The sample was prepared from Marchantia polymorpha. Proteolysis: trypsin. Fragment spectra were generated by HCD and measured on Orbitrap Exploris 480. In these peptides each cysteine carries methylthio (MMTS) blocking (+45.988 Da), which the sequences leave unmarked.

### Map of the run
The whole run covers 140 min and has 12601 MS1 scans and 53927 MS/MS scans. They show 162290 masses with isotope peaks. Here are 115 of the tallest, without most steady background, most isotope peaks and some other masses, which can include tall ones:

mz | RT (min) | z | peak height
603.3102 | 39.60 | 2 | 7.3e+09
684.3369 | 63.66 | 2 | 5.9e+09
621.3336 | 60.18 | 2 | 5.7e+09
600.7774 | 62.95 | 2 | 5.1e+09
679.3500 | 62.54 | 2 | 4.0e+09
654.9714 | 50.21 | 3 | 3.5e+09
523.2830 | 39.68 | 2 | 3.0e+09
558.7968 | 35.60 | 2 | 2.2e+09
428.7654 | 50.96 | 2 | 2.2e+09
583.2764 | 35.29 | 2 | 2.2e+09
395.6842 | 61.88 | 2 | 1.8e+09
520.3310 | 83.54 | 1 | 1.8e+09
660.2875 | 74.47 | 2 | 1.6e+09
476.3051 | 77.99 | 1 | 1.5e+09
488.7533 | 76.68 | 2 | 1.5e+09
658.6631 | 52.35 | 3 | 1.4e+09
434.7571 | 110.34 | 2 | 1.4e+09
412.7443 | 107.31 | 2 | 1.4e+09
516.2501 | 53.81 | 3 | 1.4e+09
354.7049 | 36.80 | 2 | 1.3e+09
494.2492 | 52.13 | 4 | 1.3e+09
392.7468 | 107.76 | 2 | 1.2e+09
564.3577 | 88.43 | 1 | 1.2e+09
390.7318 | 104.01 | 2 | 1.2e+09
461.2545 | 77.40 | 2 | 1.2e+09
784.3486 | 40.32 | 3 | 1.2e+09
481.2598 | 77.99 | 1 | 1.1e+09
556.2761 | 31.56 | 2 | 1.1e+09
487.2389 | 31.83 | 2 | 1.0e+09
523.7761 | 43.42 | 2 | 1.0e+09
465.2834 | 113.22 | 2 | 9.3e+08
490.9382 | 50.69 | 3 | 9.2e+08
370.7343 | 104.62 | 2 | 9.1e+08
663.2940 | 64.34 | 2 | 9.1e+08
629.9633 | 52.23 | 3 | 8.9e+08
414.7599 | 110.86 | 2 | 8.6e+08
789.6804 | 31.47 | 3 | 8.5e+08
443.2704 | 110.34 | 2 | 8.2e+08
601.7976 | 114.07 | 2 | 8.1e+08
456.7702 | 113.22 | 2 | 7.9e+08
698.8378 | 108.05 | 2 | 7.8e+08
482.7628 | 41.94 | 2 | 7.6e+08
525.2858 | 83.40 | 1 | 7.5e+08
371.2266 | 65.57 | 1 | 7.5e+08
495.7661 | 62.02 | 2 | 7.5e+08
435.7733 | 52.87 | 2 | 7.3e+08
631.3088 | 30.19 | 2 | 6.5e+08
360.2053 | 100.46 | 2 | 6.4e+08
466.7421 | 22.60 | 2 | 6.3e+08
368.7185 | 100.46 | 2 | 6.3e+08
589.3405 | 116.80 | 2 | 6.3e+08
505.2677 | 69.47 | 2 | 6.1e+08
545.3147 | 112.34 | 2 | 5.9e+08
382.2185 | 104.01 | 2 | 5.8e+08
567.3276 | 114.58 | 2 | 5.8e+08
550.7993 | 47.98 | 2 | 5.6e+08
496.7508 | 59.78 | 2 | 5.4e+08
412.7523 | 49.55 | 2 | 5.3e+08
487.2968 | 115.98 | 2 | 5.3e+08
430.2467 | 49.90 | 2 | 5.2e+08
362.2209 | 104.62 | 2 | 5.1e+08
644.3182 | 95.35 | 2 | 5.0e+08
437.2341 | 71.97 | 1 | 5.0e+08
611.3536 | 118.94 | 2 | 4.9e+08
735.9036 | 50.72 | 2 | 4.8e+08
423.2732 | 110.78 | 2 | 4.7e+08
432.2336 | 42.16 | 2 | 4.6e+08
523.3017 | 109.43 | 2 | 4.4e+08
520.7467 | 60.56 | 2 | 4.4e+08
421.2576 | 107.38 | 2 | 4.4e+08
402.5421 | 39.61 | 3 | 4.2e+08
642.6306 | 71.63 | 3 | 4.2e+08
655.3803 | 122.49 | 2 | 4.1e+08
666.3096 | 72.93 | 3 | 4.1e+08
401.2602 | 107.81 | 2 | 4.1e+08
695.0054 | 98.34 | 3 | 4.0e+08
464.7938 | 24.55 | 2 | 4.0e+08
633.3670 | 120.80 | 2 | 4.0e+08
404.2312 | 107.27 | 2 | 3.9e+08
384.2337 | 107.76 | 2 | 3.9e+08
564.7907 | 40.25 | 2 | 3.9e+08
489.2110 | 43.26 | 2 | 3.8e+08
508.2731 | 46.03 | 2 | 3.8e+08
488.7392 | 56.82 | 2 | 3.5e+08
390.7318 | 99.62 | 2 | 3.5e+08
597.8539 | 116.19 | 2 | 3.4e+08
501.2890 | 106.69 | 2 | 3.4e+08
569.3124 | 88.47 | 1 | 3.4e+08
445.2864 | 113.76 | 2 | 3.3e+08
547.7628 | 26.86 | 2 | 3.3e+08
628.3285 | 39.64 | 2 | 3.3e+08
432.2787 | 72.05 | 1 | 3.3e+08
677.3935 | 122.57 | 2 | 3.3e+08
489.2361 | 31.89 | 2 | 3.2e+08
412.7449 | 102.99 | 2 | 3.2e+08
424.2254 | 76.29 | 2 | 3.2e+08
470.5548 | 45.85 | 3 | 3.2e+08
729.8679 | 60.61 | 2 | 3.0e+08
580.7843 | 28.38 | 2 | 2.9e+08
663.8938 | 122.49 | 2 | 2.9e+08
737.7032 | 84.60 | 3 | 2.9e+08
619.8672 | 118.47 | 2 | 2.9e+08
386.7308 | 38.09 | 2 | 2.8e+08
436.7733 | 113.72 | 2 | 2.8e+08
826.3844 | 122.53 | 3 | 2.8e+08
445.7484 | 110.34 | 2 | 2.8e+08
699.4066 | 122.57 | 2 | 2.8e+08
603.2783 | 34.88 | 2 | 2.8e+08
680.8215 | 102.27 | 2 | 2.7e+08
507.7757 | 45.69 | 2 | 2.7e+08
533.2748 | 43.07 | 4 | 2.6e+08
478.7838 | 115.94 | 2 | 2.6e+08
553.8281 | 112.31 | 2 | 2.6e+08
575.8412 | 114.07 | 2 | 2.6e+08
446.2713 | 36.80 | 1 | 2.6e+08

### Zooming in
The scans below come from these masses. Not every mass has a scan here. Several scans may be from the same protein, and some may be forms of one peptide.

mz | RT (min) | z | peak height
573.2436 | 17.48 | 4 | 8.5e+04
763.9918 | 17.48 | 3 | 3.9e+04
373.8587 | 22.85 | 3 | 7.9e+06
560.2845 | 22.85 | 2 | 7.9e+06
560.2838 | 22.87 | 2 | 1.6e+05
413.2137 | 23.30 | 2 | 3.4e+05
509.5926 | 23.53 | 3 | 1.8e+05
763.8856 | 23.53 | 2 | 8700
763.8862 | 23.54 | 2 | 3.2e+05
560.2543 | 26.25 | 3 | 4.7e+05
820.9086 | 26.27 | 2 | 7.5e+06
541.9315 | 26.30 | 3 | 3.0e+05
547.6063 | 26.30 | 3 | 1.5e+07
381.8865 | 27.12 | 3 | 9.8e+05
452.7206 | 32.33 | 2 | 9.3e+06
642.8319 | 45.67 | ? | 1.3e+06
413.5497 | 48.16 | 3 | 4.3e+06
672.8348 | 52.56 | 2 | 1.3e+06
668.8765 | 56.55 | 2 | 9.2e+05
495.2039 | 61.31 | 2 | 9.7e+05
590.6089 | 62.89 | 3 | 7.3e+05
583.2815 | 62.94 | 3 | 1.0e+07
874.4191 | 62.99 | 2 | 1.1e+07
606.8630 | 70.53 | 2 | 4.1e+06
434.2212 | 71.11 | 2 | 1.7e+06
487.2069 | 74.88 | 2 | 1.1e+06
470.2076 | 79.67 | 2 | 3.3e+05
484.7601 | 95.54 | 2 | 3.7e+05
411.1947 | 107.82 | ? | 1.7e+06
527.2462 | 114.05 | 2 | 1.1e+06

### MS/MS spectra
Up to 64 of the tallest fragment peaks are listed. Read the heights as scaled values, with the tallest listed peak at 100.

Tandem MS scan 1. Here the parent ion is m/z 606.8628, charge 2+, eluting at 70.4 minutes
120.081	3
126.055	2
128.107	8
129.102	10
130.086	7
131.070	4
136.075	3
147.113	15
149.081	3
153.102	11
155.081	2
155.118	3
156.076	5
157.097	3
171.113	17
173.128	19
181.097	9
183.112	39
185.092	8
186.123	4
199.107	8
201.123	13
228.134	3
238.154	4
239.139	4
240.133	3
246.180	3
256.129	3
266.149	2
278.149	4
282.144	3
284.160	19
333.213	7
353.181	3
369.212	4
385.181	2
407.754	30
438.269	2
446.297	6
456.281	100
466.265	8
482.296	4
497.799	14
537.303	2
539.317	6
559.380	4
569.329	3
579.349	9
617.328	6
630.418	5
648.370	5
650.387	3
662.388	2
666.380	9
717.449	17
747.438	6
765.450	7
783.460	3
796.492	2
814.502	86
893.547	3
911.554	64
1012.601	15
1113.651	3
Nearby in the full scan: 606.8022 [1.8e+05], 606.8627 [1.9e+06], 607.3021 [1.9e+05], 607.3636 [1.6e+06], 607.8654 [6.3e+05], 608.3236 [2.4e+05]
Identified fragments:
147.11	y1 +K
246.18	y2 +V
333.21	y3 +S
446.30	y4 +L
559.38	y5 +L
630.42	y6 +A
717.45	y7 +S
814.50	y8 +P
407.75	y8 2+
911.55	y9 +P
456.28	y9 2+
1012.60	y10 +T
1113.65	y11 +T
201.12	b2 +VT
129.10	y1-H2O
130.09	y1-NH3
796.49	y8-H2O
893.55	y9-H2O
497.80	y10-H2O 2+
183.11	b2-H2O
284.16	b3-H2O
173.13	a2
157.10	PS-CO internal
171.11	TP-CO internal
181.10	TP-H2O internal
185.09	PS internal
199.11	TP internal
256.13	PSA internal
282.14	PPS internal
353.18	PPSA internal
369.21	PSAL internal
466.27	PPSAL internal
482.30	PSALL internal
569.33	PSALLS internal
579.35	PPSALL internal
Candidate: VTTPPSALLSVK, probability 99%
Source protein: Kinesin motor domain-containing protein (AXG93_3242s1210, A0A176WHD9)

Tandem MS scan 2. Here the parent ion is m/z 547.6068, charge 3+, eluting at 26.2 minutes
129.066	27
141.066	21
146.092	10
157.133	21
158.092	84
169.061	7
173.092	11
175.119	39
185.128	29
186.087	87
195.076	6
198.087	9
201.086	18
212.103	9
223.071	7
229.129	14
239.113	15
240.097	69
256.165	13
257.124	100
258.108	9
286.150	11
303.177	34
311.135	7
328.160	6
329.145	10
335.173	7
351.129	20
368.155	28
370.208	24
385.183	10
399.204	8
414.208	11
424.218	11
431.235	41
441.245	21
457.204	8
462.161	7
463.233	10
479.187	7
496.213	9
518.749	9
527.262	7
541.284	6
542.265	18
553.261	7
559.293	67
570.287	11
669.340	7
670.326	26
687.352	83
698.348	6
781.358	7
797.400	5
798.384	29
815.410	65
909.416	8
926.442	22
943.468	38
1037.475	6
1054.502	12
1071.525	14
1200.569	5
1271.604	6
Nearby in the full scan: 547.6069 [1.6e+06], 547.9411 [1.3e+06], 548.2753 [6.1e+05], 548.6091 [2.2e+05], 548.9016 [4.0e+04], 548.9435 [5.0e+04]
Identified fragments:
175.12	y1 +R
303.18	y2 +Q
431.24	y3 +Q
559.29	y4 +Q
687.35	y5 +Q
815.41	y6 +Q
943.47	y7 +Q
1071.53	y8 +Q
1200.57	y9 +E
1271.60	y10 +A
186.09	b2 +NA
257.12	b3 +A
370.21	b4 +L
441.25	b5 +A
570.29	b6 +E
698.35	b7 +Q
286.15	y2-NH3
414.21	y3-NH3
541.28	y4-H2O
542.27	y4-NH3
670.33	y5-NH3
798.38	y6-NH3
926.44	y7-NH3
1054.50	y8-NH3
169.06	b2-NH3
239.11	b3-H2O
240.10	b3-NH3
424.22	b5-NH3
553.26	b6-NH3
158.09	a2
229.13	a3
157.13	AL-CO internal
173.09	AE-CO internal
185.13	AL internal
201.09	AE internal
256.17	AAL internal
258.11	EQ internal
311.14	AEQ-H2O internal
329.15	AEQ internal
385.18	QQQ internal
457.20	AEQQ internal
Candidate: NAALAEQQQQQQQR, probability 99%
Source protein: Kinesin motor domain-containing protein (AXG93_3242s1210, A0A176WHD9)

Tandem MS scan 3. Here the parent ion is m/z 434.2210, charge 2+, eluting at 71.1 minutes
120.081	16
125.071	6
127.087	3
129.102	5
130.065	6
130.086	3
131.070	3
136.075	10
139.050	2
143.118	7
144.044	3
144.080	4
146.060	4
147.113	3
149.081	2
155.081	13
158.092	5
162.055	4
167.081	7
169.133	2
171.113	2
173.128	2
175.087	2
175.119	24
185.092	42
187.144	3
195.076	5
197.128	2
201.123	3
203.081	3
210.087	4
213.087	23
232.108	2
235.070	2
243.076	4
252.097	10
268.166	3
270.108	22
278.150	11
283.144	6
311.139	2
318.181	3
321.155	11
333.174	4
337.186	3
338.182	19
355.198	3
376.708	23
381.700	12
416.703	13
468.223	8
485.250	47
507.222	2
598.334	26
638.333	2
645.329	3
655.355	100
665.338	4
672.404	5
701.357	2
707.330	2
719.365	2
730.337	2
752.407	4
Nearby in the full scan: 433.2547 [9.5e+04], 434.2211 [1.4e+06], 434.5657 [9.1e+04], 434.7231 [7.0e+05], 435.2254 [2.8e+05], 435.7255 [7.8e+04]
Identified fragments:
175.12	y1 +R
338.18	y2 +Y
485.25	y3 +F
598.33	y4 +L
655.36	y5 +G
752.41	y6 +P
376.71	y6 2+
213.09	b2 +DP
270.11	b3 +G
158.09	y1-NH3
321.16	y2-NH3
468.22	y3-NH3
638.33	y5-NH3
195.08	b2-H2O
252.10	b3-H2O
185.09	a2
127.09	PG-CO internal
143.12	GL-CO internal
155.08	PG internal
171.11	GL internal
268.17	PGL internal
283.14	FY-CO internal
311.14	FY internal
318.18	GLF internal
120.08	immonium F
136.08	immonium Y
Candidate: DPGLFYR, probability 99%
Source protein: Kinesin motor domain-containing protein (AXG93_3242s1210, A0A176WHD9)

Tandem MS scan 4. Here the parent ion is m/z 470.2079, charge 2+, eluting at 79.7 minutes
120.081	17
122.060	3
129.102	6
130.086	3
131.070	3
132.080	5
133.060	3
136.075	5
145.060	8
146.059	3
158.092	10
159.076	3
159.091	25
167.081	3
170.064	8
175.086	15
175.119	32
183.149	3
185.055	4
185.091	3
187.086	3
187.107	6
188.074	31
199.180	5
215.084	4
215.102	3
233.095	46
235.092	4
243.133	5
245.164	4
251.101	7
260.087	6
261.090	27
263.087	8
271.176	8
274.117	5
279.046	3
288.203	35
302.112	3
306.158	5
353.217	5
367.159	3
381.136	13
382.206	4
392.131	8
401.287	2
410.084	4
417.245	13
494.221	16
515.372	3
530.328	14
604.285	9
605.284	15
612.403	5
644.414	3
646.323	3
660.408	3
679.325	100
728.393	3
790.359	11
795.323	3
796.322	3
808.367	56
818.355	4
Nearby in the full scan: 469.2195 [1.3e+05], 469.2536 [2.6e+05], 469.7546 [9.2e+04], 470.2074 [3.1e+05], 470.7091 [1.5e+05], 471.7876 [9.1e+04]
Identified fragments:
175.12	y1 +R
288.20	y2 +L
417.25	y3 +E
530.33	y4 +L
679.33	y5 +C
808.37	y6 +E
261.09	b2 +ME
410.08	b3 +C
158.09	y1-NH3
271.18	y2-NH3
790.36	y6-H2O
233.10	a2
235.09	CL-CO internal
243.13	LE internal
263.09	CL internal
279.05	EC internal
392.13	ECL internal
Candidate: MECLELR, probability 98%
Source protein: Kinesin motor domain-containing protein (AXG93_3242s1210, A0A176WHD9)

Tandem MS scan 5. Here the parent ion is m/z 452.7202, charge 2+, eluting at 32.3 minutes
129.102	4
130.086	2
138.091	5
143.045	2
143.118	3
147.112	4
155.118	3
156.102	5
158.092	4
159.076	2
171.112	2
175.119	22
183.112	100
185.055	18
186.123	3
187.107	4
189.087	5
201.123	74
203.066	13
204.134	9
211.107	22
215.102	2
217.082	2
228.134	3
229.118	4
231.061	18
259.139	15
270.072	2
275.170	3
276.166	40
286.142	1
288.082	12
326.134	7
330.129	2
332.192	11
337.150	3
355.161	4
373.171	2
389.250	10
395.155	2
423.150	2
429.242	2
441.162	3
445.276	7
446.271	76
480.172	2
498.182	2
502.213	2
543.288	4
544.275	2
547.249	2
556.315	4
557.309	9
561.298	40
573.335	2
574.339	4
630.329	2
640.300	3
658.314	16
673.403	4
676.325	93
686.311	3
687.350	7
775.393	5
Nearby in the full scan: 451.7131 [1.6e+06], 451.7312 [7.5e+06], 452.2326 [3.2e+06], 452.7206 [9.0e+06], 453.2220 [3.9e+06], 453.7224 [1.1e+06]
Identified fragments:
175.12	y1 +R
276.17	y2 +T
389.25	y3 +I
446.27	y4 +G
561.30	y5 +D
676.33	y6 +D
775.39	y7 +V
229.12	b2 +EV
158.09	y1-NH3
259.14	y2-NH3
429.24	y4-NH3
543.29	y5-H2O
544.28	y5-NH3
658.31	y6-H2O
211.11	b2-H2O
326.13	b3-H2O
441.16	b4-H2O
498.18	b5-H2O
201.12	a2
143.12	GI-CO internal
171.11	GI internal
187.11	VD-CO internal
203.07	DD-CO internal
215.10	VD internal
231.06	DD internal
288.08	DDG internal
330.13	VDD internal
Candidate: EVDDGITR, probability 99%
Source protein: Kinesin motor domain-containing protein (AXG93_3242s1210, A0A176WHD9)

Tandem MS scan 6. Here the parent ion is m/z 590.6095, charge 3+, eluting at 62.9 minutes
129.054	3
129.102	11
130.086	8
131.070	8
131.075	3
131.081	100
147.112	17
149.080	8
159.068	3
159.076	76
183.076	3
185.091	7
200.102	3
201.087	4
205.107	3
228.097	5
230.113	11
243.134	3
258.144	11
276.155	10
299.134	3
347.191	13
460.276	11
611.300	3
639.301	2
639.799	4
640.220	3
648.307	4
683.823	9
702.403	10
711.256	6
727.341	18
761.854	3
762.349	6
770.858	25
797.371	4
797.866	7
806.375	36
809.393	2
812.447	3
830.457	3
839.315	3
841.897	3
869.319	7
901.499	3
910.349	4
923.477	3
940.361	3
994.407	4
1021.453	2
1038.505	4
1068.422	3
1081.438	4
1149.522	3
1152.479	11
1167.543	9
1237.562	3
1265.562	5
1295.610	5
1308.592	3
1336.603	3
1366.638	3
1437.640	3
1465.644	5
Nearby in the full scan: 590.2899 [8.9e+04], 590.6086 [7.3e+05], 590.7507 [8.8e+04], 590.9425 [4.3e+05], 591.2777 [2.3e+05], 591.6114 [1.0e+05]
Identified fragments:
147.11	y1 +K
276.16	y2 +E
347.19	y3 +A
460.28	y4 +L
702.40	y6 +LE
830.46	y7 +Q
901.50	y8 +A
1038.51	y9 +D(na)
1167.54	y10 +E
1295.61	y11 +Q
648.31	y11 2+
1366.64	y12 +A
683.82	y12 2+
727.34	y13 2+ +S
770.86	y14 2+ +S
806.38	y15 2+ +A
841.90	y16 2+ +A
159.08	b2 +SA
230.11	b3 +A
869.32	b9
940.36	b10 +A
1068.42	b11 +Q
129.10	y1-H2O
130.09	y1-NH3
258.14	y2-H2O
812.45	y7-H2O
639.30	y11-H2O 2+
639.80	y11-NH3 2+
761.85	y14-H2O 2+
762.35	y14-NH3 2+
797.37	y15-H2O 2+
797.87	y15-NH3 2+
299.13	b4-H2O
131.08	a2
183.08	AE-H2O internal
200.10	AQ internal
201.09	AE internal
243.13	LE internal
Candidate: SAASSAQEDAQLELAEK, carrying a sodium ion in place of a proton (+21.982 Da) at an undetermined site, probability 90%
Source protein: Kinesin motor domain-containing protein (AXG93_3242s1210, A0A176WHD9)

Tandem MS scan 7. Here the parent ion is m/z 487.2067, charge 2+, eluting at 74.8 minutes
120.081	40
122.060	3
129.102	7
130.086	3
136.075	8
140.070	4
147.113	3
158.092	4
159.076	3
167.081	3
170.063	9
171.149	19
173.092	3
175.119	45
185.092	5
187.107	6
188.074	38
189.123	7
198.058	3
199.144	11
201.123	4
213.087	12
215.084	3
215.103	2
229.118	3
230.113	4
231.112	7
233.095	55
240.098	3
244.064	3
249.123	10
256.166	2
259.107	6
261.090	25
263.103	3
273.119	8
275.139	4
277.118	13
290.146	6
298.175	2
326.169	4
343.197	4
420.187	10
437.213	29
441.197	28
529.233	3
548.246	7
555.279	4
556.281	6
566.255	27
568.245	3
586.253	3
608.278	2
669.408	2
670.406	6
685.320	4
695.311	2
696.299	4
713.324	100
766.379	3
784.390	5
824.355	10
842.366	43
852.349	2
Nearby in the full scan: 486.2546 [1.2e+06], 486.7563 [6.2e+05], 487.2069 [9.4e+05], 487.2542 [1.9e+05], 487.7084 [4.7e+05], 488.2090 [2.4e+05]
Identified fragments:
175.12	y1 +R
290.15	y2 +D
437.21	y3 +F
566.26	y4 +E
713.32	y5 +F
842.37	y6 +E
261.09	b2 +ME
158.09	y1-NH3
273.12	y2-NH3
420.19	y3-NH3
548.25	y4-H2O
695.31	y5-H2O
696.30	y5-NH3
824.36	y6-H2O
233.10	a2
249.12	EF-CO internal
259.11	EF-H2O internal
263.10	FD internal
277.12	EF internal
120.08	immonium F
Candidate: MEFEFDR, probability 99%
Source protein: Kinesin motor domain-containing protein (AXG93_3242s1210, A0A176WHD9)

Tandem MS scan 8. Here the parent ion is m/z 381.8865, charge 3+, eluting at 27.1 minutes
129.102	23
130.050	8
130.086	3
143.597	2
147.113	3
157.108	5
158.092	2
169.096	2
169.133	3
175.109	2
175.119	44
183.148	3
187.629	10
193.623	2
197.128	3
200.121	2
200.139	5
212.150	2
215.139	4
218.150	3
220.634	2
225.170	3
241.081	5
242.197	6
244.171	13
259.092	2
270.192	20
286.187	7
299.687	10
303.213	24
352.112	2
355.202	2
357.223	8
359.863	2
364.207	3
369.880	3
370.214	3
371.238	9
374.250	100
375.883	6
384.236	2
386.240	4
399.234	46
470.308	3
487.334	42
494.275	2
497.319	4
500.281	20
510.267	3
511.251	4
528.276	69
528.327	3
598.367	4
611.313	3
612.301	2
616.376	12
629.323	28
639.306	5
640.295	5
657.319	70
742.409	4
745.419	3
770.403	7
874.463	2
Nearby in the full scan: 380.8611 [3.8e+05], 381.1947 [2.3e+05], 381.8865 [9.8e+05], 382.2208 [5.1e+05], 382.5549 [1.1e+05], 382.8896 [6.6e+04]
Identified fragments:
175.12	y1 +R
303.21	y2 +K
374.25	y3 +A
187.63	y3 2+
487.33	y4 +L
244.17	y4 2+
616.38	y5 +E
745.42	y6 +E
874.46	y7 +E
494.28	y8 2+ +L
270.19	b2 +RL
399.23	b3 +E
200.12	b3 2+
528.28	b4 +E
657.32	b5 +E
770.40	b6 +L
157.11	y1-H2O
158.09	y1-NH3
286.19	y2-NH3
143.60	y2-NH3 2+
357.22	y3-NH3
470.31	y4-NH3
598.37	y5-H2O
299.69	y5-H2O 2+
364.21	y6-H2O 2+
510.27	b4-H2O
511.25	b4-NH3
639.31	b5-H2O
640.30	b5-NH3
242.20	a2
371.24	a3
500.28	a4
629.32	a5
742.41	a6
375.88	p-H2O 3+
200.14	AK internal
241.08	EE-H2O internal
259.09	EE internal
Candidate: RLEEELAKR, probability 99%
Source protein: Kinesin motor domain-containing protein (AXG93_3242s1210, A0A176WHD9)

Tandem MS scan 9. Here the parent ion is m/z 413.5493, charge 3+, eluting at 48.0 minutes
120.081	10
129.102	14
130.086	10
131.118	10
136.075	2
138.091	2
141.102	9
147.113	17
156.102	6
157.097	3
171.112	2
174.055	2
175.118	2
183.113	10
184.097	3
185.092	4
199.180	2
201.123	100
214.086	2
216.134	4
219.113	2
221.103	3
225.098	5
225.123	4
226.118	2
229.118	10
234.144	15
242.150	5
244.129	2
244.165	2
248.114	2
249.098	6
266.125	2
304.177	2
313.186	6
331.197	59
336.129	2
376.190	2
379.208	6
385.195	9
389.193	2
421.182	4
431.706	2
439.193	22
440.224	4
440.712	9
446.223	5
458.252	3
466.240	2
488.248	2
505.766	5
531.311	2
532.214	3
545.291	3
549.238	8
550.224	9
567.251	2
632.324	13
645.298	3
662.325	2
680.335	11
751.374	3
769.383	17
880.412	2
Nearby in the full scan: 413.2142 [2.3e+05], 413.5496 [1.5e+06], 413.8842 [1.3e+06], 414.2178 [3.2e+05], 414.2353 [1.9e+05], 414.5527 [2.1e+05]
Identified fragments:
147.11	y1 +K
234.14	y2 +S
331.20	y3 +P
446.22	y4 +D
545.29	y5 +V
632.32	y6 +S
769.38	y7 +H
385.20	y7 2+
505.77	y9 2+ +LQ
229.12	b2 +DL
129.10	y1-H2O
130.09	y1-NH3
216.13	y2-H2O
313.19	y3-H2O
157.10	y3-H2O 2+
751.37	y7-H2O
376.19	y7-H2O 2+
880.41	y8-NH3
440.71	y8-NH3 2+
201.12	a2
185.09	PS internal
225.10	HS internal
242.15	LQ internal
266.13	QH internal
379.21	LQH internal
439.19	HSVD internal
466.24	LQHS internal
Candidate: DLLQHSVDPSK, probability 99%
Source protein: Kinesin motor domain-containing protein (AXG93_3242s1210, A0A176WHD9)

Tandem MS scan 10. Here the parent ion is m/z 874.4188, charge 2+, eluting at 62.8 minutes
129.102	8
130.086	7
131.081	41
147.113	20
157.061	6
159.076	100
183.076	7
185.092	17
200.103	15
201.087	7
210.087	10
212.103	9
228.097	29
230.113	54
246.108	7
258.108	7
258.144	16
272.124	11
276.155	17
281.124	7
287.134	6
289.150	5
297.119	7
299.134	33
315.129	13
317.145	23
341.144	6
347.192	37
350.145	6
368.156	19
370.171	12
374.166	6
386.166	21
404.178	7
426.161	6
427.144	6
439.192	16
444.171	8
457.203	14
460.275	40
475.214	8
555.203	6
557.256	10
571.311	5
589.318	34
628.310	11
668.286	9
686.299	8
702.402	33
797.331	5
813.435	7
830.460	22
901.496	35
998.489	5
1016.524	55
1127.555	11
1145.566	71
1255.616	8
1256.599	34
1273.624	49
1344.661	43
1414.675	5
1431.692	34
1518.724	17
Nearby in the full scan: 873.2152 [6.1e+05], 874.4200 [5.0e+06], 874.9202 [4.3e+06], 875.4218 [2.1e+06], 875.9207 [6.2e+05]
Compared with scan 6, this peptide measures about 21.98 Da lighter. Recurring here: that scan's b3, y1, y2, y3, y4, y6, y7 and y8. Moved by the same mass: that scan's y9 to 1016.52, y10 to 1145.57, y11 to 1273.62, y12 to 1344.66.
Identified fragments:
147.11	y1 +K
276.16	y2 +E
347.19	y3 +A
460.28	y4 +L
589.32	y5 +E
702.40	y6 +L
830.46	y7 +Q
901.50	y8 +A
1016.52	y9 +D
1145.57	y10 +E
1273.62	y11 +Q
1344.66	y12 +A
1431.69	y13 +S
1518.72	y14 +S
159.08	b2 +SA
230.11	b3 +A
317.15	b4 +S
404.18	b5 +S
475.21	b6 +A
129.10	y1-H2O
130.09	y1-NH3
258.14	y2-H2O
571.31	y5-H2O
813.44	y7-NH3
1127.56	y10-H2O
1255.62	y11-H2O
1256.60	y11-NH3
628.31	y11-H2O 2+
1414.68	y13-NH3
212.10	b3-H2O
299.13	b4-H2O
386.17	b5-H2O
457.20	b6-H2O
131.08	a2
289.15	a4
183.08	AE-H2O internal
200.10	AQ internal
201.09	AE internal
228.10	ASS-H2O internal
246.11	ASS internal
258.11	QE internal
287.13	SAQ internal
315.13	DAQ internal
374.17	SSAQ internal
444.17	AQED internal
Candidate: SAASSAQEDAQLELAEK, probability 99%
Source protein: Kinesin motor domain-containing protein (AXG93_3242s1210, A0A176WHD9)

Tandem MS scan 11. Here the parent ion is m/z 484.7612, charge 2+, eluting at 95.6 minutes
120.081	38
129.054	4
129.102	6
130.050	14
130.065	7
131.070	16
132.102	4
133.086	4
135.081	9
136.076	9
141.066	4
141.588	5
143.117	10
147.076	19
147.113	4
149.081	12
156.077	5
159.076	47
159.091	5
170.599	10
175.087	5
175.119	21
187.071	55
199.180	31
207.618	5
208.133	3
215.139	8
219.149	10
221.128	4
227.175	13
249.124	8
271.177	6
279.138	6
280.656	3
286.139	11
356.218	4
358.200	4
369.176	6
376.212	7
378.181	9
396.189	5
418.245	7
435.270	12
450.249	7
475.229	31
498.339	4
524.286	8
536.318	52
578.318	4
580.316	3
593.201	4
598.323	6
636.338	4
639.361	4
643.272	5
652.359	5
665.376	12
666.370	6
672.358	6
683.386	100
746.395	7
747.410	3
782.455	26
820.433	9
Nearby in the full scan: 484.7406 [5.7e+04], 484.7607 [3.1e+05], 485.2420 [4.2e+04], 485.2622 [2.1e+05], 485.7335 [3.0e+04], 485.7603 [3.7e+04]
Identified fragments:
175.12	y1 +R
435.27	y3 +FI
536.32	y4 +T
683.39	y5 +F
782.46	y6 +V
187.07	b2 +DA
286.14	b3 +V
271.18	y2-NH3
418.25	y3-NH3
665.38	y5-H2O
159.08	a2
221.13	FT-CO internal
249.12	FT internal
378.18	FTF-H2O internal
396.19	FTF internal
120.08	immonium F
Candidate: DAVFTFIR, probability 98%
Source protein: Kinesin motor domain-containing protein (AXG93_3242s1210, A0A176WHD9)

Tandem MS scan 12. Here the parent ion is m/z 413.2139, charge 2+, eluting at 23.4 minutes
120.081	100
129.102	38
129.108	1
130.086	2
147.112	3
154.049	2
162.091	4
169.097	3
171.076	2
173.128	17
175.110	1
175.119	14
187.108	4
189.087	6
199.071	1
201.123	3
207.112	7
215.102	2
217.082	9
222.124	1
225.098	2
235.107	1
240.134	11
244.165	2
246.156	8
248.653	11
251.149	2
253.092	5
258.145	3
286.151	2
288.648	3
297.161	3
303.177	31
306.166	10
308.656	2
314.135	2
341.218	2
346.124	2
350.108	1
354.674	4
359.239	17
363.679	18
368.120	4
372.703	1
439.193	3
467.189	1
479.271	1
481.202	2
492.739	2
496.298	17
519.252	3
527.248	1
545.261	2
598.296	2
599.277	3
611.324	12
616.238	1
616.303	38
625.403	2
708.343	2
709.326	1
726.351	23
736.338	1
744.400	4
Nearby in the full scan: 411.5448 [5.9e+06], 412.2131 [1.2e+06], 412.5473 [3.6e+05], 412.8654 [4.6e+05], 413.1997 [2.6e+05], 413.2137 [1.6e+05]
Identified fragments:
175.12	y1 +R
246.16	y2 +A
359.24	y3 +L
496.30	y4 +H
248.65	y4 2+
611.32	y5 +D
306.17	y5 2+
726.35	y6 +D
363.68	y6 2+
215.10	b2 +VD
467.19	b4 +DH
479.27	y4-NH3
297.16	y5-H2O 2+
708.34	y6-H2O
709.33	y6-NH3
354.67	y6-H2O 2+
187.11	a2
439.19	a4
368.12	DDH internal
481.20	DDHL internal
Candidate: VDDHLAR, probability 99%
Source protein: Kinesin motor domain-containing protein (AXG93_3242s1210, A0A176WHD9)

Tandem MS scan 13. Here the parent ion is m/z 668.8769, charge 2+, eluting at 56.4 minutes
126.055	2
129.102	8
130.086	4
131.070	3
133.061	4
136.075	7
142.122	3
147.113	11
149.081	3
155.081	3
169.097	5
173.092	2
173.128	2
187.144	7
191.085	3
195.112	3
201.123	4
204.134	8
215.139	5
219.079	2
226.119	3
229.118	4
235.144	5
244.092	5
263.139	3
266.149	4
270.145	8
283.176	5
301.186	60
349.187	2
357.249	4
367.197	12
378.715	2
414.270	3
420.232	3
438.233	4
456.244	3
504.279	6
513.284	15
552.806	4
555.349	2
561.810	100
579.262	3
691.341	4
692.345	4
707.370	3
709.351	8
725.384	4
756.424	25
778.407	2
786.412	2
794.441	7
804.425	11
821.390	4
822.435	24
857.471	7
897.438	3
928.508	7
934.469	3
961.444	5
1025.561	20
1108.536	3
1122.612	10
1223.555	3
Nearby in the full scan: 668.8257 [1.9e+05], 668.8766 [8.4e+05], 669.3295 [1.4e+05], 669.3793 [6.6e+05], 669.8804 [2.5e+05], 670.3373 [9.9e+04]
Identified fragments:
147.11	y1 +K
204.13	y2 +G
301.19	y3 +P
414.27	y4 +L
756.42	y8
378.72	y8 2+
857.47	y9 +T
928.51	y10 +A
1025.56	y11 +P
513.28	y11 2+
1122.61	y12 +P
561.81	y12 2+
215.14	b2 +LT
822.44	b9
129.10	y1-H2O
130.09	y1-NH3
283.18	y3-H2O
420.23	y9-H2O 2+
456.24	y10-NH3 2+
504.28	y11-H2O 2+
552.81	y12-H2O 2+
804.43	b9-H2O
187.14	a2
794.44	a9
155.08	PG internal
169.10	PA internal
173.09	AT internal
195.11	PP internal
266.15	PPA internal
270.15	PAT internal
367.20	TPPA internal
Candidate: LTPPATPGSTLPGK, probability 99%
Source protein: Kinesin motor domain-containing protein (AXG93_3242s1210, A0A176WHD9)

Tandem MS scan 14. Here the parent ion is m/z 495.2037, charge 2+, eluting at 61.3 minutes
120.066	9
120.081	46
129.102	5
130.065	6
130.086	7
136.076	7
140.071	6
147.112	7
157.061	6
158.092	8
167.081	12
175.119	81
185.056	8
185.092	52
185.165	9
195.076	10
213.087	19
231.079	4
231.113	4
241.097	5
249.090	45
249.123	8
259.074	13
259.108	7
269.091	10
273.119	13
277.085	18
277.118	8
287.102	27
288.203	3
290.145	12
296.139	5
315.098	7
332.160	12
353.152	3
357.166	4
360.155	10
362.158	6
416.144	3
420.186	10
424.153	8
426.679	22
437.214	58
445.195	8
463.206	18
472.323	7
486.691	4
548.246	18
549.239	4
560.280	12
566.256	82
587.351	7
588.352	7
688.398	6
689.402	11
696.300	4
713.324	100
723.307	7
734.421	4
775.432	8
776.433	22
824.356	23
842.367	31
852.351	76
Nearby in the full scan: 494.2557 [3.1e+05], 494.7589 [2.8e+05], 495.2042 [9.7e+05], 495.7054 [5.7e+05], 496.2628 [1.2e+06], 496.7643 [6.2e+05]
Against scan 7, this peptide measures about 15.99 Da heavier. Recurring here: that scan's y1, y2, y3, y4, y5 and y6. Moved by the same mass: scan 7's b2 to 277.09.
Identified fragments:
175.12	y1 +R
290.15	y2 +D
437.21	y3 +F
566.26	y4 +E
713.32	y5 +F
357.17	y5 2+
842.37	y6 +E
277.09	b2 +M(ox)E
424.15	b3 +F
158.09	y1-NH3
273.12	y2-NH3
420.19	y3-NH3
548.25	y4-H2O
696.30	y5-NH3
824.36	y6-H2O
259.07	b2-H2O
360.16	b3-CH4SO
249.09	a2
463.21	p-CH4SO 2+
486.69	p-NH3 2+
249.12	EF-CO internal
259.11	EF-H2O internal
277.12	EF internal
120.08	immonium F
Candidate: M(ox)EFEFDR, probability 99%
Source protein: Kinesin motor domain-containing protein (AXG93_3242s1210, A0A176WHD9)
Probable co-eluting peptide: DPSTDALLR/2 at m/z 494.26, with b2 213.09, y2 288.20, y4 472.32, y5 587.35, y6 688.40, y7 775.43

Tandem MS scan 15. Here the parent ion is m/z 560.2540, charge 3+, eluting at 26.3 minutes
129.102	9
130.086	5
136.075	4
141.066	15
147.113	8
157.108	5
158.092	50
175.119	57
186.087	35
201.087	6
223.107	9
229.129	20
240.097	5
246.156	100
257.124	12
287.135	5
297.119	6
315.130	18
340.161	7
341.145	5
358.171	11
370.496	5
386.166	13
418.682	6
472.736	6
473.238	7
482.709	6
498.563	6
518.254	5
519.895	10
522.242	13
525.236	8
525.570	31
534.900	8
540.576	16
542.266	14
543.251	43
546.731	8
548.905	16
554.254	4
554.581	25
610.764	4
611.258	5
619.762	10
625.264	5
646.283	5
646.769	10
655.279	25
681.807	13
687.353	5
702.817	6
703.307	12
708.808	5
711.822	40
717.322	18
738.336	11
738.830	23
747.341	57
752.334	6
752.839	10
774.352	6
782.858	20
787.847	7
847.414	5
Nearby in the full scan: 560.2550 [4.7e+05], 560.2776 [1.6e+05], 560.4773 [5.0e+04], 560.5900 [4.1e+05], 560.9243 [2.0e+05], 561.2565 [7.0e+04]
Compared with scan 2, this peptide measures about 37.94 Da heavier. Shared peaks include that scan's b2, b3, y1 and y5.
Identified fragments:
175.12	y1 +R
687.35	y5
619.76	y9 2+
655.28	y10 2+ +A
711.82	y11 2+ +L
747.34	y12 2+ +A
498.56	y12 3+
782.86	y13 2+ +A
522.24	y13 3+
186.09	b2 +NA
257.12	b3 +A
157.11	y1-H2O
542.27	y4-NH3
646.77	y10-NH3 2+
702.82	y11-H2O 2+
703.31	y11-NH3 2+
738.34	y12-H2O 2+
738.83	y12-NH3 2+
774.35	y13-NH3 2+
240.10	b3-NH3
158.09	a2
229.13	a3
554.25	p-H2O 3+
554.58	p-NH3 3+
Candidate: NAALAEQQQQQQQR with a calcium ion in place of two protons (+37.947 Da); the site is not settled, probability 90%
Source protein: Kinesin motor domain-containing protein (AXG93_3242s1210, A0A176WHD9)

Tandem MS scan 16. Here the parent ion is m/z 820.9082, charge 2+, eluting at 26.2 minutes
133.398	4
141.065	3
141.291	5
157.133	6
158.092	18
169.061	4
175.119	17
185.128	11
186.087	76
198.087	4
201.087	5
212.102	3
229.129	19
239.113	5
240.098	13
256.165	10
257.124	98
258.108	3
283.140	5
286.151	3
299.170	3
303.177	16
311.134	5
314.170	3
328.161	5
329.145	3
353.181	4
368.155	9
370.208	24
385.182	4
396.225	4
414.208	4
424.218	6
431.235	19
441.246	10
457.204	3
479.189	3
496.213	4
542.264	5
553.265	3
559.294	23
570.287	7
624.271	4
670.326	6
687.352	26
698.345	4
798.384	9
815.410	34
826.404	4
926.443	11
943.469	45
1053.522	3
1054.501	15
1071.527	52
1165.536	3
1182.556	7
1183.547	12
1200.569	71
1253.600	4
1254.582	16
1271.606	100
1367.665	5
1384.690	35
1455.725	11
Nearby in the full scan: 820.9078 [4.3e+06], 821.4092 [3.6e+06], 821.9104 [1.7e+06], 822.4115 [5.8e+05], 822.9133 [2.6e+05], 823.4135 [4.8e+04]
Same neutral mass as scan 2, in a different charge state and at about the same time. Shared peaks include that scan's y3, y4, y5, y6, y7, y8, y9 and y10.
Identified fragments:
175.12	y1 +R
303.18	y2 +Q
431.24	y3 +Q
559.29	y4 +Q
687.35	y5 +Q
815.41	y6 +Q
943.47	y7 +Q
1071.53	y8 +Q
1200.57	y9 +E
1271.61	y10 +A
1384.69	y11 +L
1455.73	y12 +A
186.09	b2 +NA
257.12	b3 +A
370.21	b4 +L
441.25	b5 +A
570.29	b6 +E
698.35	b7 +Q
826.40	b8 +Q
286.15	y2-NH3
414.21	y3-NH3
542.26	y4-NH3
670.33	y5-NH3
798.38	y6-NH3
926.44	y7-NH3
1054.50	y8-NH3
1182.56	y9-H2O
1183.55	y9-NH3
1253.60	y10-H2O
1254.58	y10-NH3
1367.67	y11-NH3
169.06	b2-NH3
239.11	b3-H2O
240.10	b3-NH3
353.18	b4-NH3
424.22	b5-NH3
553.27	b6-NH3
158.09	a2
229.13	a3
157.13	AL-CO internal
185.13	AL internal
201.09	AE internal
256.17	AAL internal
258.11	EQ internal
311.13	AEQ-H2O internal
314.17	LAE internal
329.15	AEQ internal
385.18	QQQ internal
457.20	AEQQ internal
Candidate: NAALAEQQQQQQQR, probability 99%
Source protein: Kinesin motor domain-containing protein (AXG93_3242s1210, A0A176WHD9)

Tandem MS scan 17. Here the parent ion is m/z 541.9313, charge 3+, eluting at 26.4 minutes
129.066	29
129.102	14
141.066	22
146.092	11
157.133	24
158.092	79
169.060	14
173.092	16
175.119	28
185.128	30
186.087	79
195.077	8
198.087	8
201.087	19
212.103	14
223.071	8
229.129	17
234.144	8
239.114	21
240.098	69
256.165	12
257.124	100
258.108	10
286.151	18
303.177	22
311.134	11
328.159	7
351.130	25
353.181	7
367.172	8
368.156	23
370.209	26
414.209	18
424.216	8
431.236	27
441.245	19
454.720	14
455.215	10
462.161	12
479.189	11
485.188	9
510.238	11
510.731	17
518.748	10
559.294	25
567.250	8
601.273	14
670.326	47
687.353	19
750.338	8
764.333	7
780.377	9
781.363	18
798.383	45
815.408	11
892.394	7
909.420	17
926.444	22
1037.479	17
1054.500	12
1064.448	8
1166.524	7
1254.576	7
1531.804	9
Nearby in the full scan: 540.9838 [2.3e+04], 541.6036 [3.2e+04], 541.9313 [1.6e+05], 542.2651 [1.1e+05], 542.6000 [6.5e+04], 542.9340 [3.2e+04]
Identified fragments: none made
Candidate: unknown

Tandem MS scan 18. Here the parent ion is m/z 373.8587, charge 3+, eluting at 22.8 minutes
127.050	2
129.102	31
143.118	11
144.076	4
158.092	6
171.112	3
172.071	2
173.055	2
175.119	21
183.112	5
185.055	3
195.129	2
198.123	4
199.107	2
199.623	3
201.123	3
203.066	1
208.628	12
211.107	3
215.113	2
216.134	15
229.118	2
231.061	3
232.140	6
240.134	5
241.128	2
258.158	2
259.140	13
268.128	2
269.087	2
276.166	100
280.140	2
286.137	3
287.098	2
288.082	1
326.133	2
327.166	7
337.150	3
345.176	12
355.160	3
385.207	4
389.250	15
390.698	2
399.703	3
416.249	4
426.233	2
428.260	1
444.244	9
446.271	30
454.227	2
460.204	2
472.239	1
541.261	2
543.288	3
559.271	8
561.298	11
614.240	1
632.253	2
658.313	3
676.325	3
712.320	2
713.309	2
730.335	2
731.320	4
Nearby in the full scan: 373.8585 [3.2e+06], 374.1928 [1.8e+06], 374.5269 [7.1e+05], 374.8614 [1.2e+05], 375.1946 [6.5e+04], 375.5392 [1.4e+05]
Against scan 5, this peptide measures about 215.13 Da heavier. The peaks in common include scan 5's y1, y2, y3, y4, y5 and y6. Shifted by that mass: scan 5's b2 to 444.24 (b4 here).
Identified fragments:
175.12	y1 +R
276.17	y2 +T
389.25	y3 +I
195.13	y3 2+
446.27	y4 +G
561.30	y5 +D
676.33	y6 +D
216.13	b2 +SK
345.18	b3 +E
444.24	b4 +V
559.27	b5 +D
280.14	b5 2+
731.32	b7 +DG
158.09	y1-NH3
258.16	y2-H2O
259.14	y2-NH3
428.26	y4-H2O
543.29	y5-H2O
658.31	y6-H2O
198.12	b2-H2O
199.11	b2-NH3
327.17	b3-H2O
426.23	b4-H2O
541.26	b5-H2O
713.31	b7-H2O
416.25	a4
143.12	GI-CO internal
171.11	GI internal
173.06	DG internal
201.12	EV-CO internal
203.07	DD-CO internal
211.11	EV-H2O internal
229.12	EV internal
231.06	DD internal
286.14	DGI internal
288.08	DDG internal
472.24	KEVD internal
Candidate: SKEVDDGITR, probability 99%
Source protein: Kinesin motor domain-containing protein (AXG93_3242s1210, A0A176WHD9)

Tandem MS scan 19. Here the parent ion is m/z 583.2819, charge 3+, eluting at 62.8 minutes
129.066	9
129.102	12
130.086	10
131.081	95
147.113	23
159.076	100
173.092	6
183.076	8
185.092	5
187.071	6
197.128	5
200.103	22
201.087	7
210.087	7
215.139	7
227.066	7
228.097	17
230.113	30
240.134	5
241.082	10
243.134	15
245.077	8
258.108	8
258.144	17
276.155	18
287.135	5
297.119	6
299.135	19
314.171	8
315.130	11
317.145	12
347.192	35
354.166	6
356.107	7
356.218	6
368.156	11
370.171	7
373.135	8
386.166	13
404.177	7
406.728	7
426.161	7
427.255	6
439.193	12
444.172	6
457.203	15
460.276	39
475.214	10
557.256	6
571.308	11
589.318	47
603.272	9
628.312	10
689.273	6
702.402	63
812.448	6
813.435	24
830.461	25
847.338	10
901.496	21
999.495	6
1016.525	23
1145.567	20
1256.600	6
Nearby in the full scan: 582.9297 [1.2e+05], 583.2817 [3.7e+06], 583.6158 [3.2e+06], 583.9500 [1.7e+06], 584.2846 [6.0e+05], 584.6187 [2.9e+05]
Same neutral mass as scan 10, in a different charge state and at about the same time. Recurring here: that scan's y3, y4, y5, y6, y7, y8, y9 and y10.
Identified fragments:
147.11	y1 +K
276.16	y2 +E
347.19	y3 +A
460.28	y4 +L
589.32	y5 +E
702.40	y6 +L
830.46	y7 +Q
901.50	y8 +A
1016.53	y9 +D
1145.57	y10 +E
159.08	b2 +SA
230.11	b3 +A
317.15	b4 +S
404.18	b5 +S
475.21	b6 +A
603.27	b7 +Q
847.34	b9 +ED
129.10	y1-H2O
130.09	y1-NH3
258.14	y2-H2O
571.31	y5-H2O
812.45	y7-H2O
813.44	y7-NH3
406.73	y7-H2O 2+
999.50	y9-NH3
1256.60	y11-NH3
628.31	y11-H2O 2+
299.14	b4-H2O
386.17	b5-H2O
457.20	b6-H2O
131.08	a2
173.09	AE-CO internal
183.08	AE-H2O internal
187.07	DA internal
200.10	AQ internal
201.09	AE internal
215.14	LE-CO internal
227.07	ED-H2O internal
243.13	LE internal
245.08	ED internal
258.11	QE internal
287.14	SAQ internal
314.17	ELA internal
315.13	DAQ internal
356.22	LEL internal
373.14	QED internal
427.26	LELA internal
444.17	AQED internal
Candidate: SAASSAQEDAQLELAEK, probability 99%
Source protein: Kinesin motor domain-containing protein (AXG93_3242s1210, A0A176WHD9)

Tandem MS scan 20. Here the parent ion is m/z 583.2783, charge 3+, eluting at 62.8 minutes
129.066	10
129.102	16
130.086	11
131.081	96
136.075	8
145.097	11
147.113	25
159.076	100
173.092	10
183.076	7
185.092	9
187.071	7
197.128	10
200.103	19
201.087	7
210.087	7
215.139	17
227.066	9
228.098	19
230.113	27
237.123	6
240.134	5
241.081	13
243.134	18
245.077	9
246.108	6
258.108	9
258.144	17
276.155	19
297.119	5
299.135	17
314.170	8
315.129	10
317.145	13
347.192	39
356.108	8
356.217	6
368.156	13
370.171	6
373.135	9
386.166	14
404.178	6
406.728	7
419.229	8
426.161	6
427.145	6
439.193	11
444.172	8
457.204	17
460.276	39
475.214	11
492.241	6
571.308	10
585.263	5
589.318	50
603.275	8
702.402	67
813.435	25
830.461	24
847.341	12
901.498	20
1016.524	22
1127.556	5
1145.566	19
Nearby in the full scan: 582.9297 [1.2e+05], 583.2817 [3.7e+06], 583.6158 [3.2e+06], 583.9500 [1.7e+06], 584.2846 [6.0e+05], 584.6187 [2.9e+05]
Same neutral mass as scan 10, in a different charge state and at about the same time. Shared peaks include that scan's y3, y4, y5, y6, y7, y8, y9 and y10.
Identified fragments:
147.11	y1 +K
276.16	y2 +E
347.19	y3 +A
460.28	y4 +L
589.32	y5 +E
702.40	y6 +L
830.46	y7 +Q
901.50	y8 +A
1016.52	y9 +D
1145.57	y10 +E
159.08	b2 +SA
230.11	b3 +A
317.15	b4 +S
404.18	b5 +S
475.21	b6 +A
603.28	b7 +Q
847.34	b9 +ED
129.10	y1-H2O
130.09	y1-NH3
258.14	y2-H2O
571.31	y5-H2O
813.44	y7-NH3
406.73	y7-H2O 2+
1127.56	y10-H2O
299.14	b4-H2O
386.17	b5-H2O
457.20	b6-H2O
585.26	b7-H2O
131.08	a2
173.09	AE-CO internal
183.08	AE-H2O internal
187.07	DA internal
200.10	AQ internal
201.09	AE internal
215.14	LE-CO internal
227.07	ED-H2O internal
228.10	ASS-H2O internal
243.13	LE internal
245.08	ED internal
246.11	ASS internal
258.11	QE internal
314.17	ELA internal
315.13	DAQ internal
356.22	LEL internal
373.14	QED internal
444.17	AQED internal
Candidate: SAASSAQEDAQLELAEK, probability 90%
Source protein: Kinesin motor domain-containing protein (AXG93_3242s1210, A0A176WHD9)

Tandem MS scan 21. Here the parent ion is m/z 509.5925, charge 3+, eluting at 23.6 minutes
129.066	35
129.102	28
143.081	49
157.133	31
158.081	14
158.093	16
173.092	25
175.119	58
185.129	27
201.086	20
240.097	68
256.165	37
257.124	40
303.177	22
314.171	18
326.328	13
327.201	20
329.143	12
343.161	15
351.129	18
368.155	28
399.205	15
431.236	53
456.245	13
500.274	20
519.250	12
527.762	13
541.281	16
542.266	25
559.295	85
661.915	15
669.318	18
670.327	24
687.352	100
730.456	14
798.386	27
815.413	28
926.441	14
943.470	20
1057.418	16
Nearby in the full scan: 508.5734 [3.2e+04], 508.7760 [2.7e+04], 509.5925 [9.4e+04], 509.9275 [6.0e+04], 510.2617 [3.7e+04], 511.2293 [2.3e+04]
Compared with scan 2, this peptide measures about 114.04 Da lighter. Recurring here: scan 2's y1, y2, y3, y4, y5, y6 and y7. Shifted by that mass: scan 2's b3 to 143.08 (b2 here), b4 to 256.17 (b3 here), b5 to 327.20 (b4 here), b6 to 456.25 (b5 here).
Identified fragments:
175.12	y1 +R
303.18	y2 +Q
431.24	y3 +Q
559.30	y4 +Q
687.35	y5 +Q
815.41	y6 +Q
943.47	y7 +Q
143.08	b2 +AA
256.17	b3 +L
327.20	b4 +A
456.25	b5 +E
158.09	y1-NH3
541.28	y4-H2O
542.27	y4-NH3
670.33	y5-NH3
798.39	y6-NH3
926.44	y7-NH3
157.13	AL-CO internal
173.09	AE-CO internal
185.13	AL internal
201.09	AE internal
257.12	QQ internal
314.17	LAE internal
329.14	AEQ internal
Candidate: AALAEQQQQQQQR, probability 99%
Source protein: Kinesin motor domain-containing protein (AXG93_3242s1210, A0A176WHD9)

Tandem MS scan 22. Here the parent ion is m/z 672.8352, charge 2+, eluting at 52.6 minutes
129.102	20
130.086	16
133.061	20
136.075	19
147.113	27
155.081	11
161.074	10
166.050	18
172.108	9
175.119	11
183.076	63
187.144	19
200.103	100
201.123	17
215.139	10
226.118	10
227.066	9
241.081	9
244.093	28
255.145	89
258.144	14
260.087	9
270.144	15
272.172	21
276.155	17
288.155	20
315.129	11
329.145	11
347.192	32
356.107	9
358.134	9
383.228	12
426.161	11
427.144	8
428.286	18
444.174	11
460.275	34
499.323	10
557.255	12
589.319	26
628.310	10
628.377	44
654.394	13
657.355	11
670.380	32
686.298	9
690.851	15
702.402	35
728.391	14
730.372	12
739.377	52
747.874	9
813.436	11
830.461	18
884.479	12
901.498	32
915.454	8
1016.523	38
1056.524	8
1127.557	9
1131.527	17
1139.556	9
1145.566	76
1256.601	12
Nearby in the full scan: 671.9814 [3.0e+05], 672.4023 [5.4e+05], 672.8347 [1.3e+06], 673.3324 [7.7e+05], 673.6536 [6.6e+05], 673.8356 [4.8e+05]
Compared with scan 20, the neutral mass is about 403.16 Da lighter. Shared peaks include that scan's y3, y4, y5, y6, y7, y8, y9 and y10. Moved by the same mass: that scan's b9 to 444.17 (b4 here).
Identified fragments:
147.11	y1 +K
276.16	y2 +E
347.19	y3 +A
460.28	y4 +L
589.32	y5 +E
702.40	y6 +L
830.46	y7 +Q
901.50	y8 +A
1016.52	y9 +D
1145.57	y10 +E
200.10	b2 +AQ
329.15	b3 +E
444.17	b4 +D
129.10	y1-H2O
130.09	y1-NH3
258.14	y2-H2O
813.44	y7-NH3
884.48	y8-NH3
1127.56	y10-H2O
1256.60	y11-NH3
628.31	y11-H2O 2+
183.08	b2-NH3
426.16	b4-H2O
427.14	b4-NH3
172.11	a2
315.13	DAQ internal
Candidate: AQEDAQLELAEK, probability 99%
Source protein: Kinesin motor domain-containing protein (AXG93_3242s1210, A0A176WHD9)

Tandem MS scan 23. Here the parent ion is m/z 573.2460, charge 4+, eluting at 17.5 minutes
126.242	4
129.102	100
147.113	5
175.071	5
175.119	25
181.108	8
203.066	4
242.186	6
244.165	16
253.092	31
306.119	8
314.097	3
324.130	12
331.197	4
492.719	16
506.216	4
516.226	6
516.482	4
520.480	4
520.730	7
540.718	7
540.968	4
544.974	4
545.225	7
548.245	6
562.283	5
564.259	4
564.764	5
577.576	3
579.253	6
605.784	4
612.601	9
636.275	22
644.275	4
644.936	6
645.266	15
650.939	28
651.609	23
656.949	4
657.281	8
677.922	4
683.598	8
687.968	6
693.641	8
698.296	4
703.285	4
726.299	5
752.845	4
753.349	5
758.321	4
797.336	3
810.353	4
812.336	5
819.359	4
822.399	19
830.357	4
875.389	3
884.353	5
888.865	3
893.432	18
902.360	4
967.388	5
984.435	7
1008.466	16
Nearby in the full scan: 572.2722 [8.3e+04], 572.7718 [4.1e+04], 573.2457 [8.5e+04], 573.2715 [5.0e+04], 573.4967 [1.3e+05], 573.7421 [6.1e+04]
Identified fragments:
175.12	y1 +R
579.25	y5
636.28	y6 +G
830.36	y8 +GH
984.44	y10 +PG
492.72	y10 2+
758.32	y14 2+
967.39	y18 2+
645.27	y18 3+
683.60	y19 3+ +D
726.30	y20 3+ +K
544.97	y20 4+
242.19	b2 +IK
812.34	y8-H2O
752.85	y15-H3PO4 2+
810.35	y16-H3PO4 2+
545.23	y20 4+ 13C
753.35	y15-H3PO4 2+ 13C
Candidate: IKDSEDSAHRS(ph)PGGHGSAMDR, probability 85%; alternatively IKDSEDS(ph)AHRSPGGHGSAMDR, probability 5%
Too few site-determining ions to place the modification firmly.
Source protein: Kinesin motor domain-containing protein (AXG93_3242s1210, A0A176WHD9)

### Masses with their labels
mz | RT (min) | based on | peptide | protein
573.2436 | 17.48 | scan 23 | IKDSEDSAHRS(ph)PGGHGSAMDR (site uncertain) | Kinesin motor domain-containing protein (A0A176WHD9)
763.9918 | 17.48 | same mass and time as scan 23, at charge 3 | IKDSEDSAHRS(ph)PGGHGSAMDR (site uncertain) | Kinesin motor domain-containing protein (A0A176WHD9)
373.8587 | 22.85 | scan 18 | SKEVDDGITR | Kinesin motor domain-containing protein (A0A176WHD9)
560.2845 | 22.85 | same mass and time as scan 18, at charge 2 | SKEVDDGITR | Kinesin motor domain-containing protein (A0A176WHD9)
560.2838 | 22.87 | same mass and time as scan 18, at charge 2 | SKEVDDGITR | Kinesin motor domain-containing protein (A0A176WHD9)
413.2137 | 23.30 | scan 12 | VDDHLAR | Kinesin motor domain-containing protein (A0A176WHD9)
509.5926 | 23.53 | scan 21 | AALAEQQQQQQQR | Kinesin motor domain-containing protein (A0A176WHD9)
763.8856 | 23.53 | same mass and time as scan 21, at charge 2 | AALAEQQQQQQQR | Kinesin motor domain-containing protein (A0A176WHD9)
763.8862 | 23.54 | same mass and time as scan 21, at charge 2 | AALAEQQQQQQQR | Kinesin motor domain-containing protein (A0A176WHD9)
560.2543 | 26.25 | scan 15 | NAALAEQQQQQQQR with a calcium ion in place of two protons (+37.947 Da); the site is not settled | Kinesin motor domain-containing protein (A0A176WHD9)
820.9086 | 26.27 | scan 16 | NAALAEQQQQQQQR | Kinesin motor domain-containing protein (A0A176WHD9)
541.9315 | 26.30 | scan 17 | unknown | -
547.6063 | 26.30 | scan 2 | NAALAEQQQQQQQR | Kinesin motor domain-containing protein (A0A176WHD9)
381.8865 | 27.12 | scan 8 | RLEEELAKR | Kinesin motor domain-containing protein (A0A176WHD9)
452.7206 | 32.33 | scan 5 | EVDDGITR | Kinesin motor domain-containing protein (A0A176WHD9)
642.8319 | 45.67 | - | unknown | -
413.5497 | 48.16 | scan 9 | DLLQHSVDPSK | Kinesin motor domain-containing protein (A0A176WHD9)
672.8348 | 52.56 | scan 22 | AQEDAQLELAEK | Kinesin motor domain-containing protein (A0A176WHD9)
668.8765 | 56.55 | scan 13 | LTPPATPGSTLPGK | Kinesin motor domain-containing protein (A0A176WHD9)
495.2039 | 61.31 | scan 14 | M(ox)EFEFDR | Kinesin motor domain-containing protein (A0A176WHD9)
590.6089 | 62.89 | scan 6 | SAASSAQEDAQLELAEK + a sodium ion in place of a proton (+21.982 Da) (site open) | Kinesin motor domain-containing protein (A0A176WHD9)
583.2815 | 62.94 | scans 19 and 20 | SAASSAQEDAQLELAEK | Kinesin motor domain-containing protein (A0A176WHD9)
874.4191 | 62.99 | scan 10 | SAASSAQEDAQLELAEK | Kinesin motor domain-containing protein (A0A176WHD9)
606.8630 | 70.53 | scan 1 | VTTPPSALLSVK | Kinesin motor domain-containing protein (A0A176WHD9)
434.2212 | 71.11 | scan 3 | DPGLFYR | Kinesin motor domain-containing protein (A0A176WHD9)
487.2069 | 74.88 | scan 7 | MEFEFDR | Kinesin motor domain-containing protein (A0A176WHD9)
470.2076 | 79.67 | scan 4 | MECLELR | Kinesin motor domain-containing protein (A0A176WHD9)
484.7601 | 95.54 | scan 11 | DAVFTFIR | Kinesin motor domain-containing protein (A0A176WHD9)
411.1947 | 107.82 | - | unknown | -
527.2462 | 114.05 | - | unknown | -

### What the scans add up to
- Scans 1, 2, 3, 4, 5, 6, 7, 8, 9, 10, 11, 12, 13, 14, 15, 16, 18, 19, 20, 21, 22 and 23: 16 peptides of Kinesin motor domain-containing protein (AXG93_3242s1210, A0A176WHD9). These scans cover residues 100-106, 197-217, 267-273, 308-318, 477-493, 534-543, 566-574, 601-635, 651-662, 720-727 and 807-813 of its 1271 residues.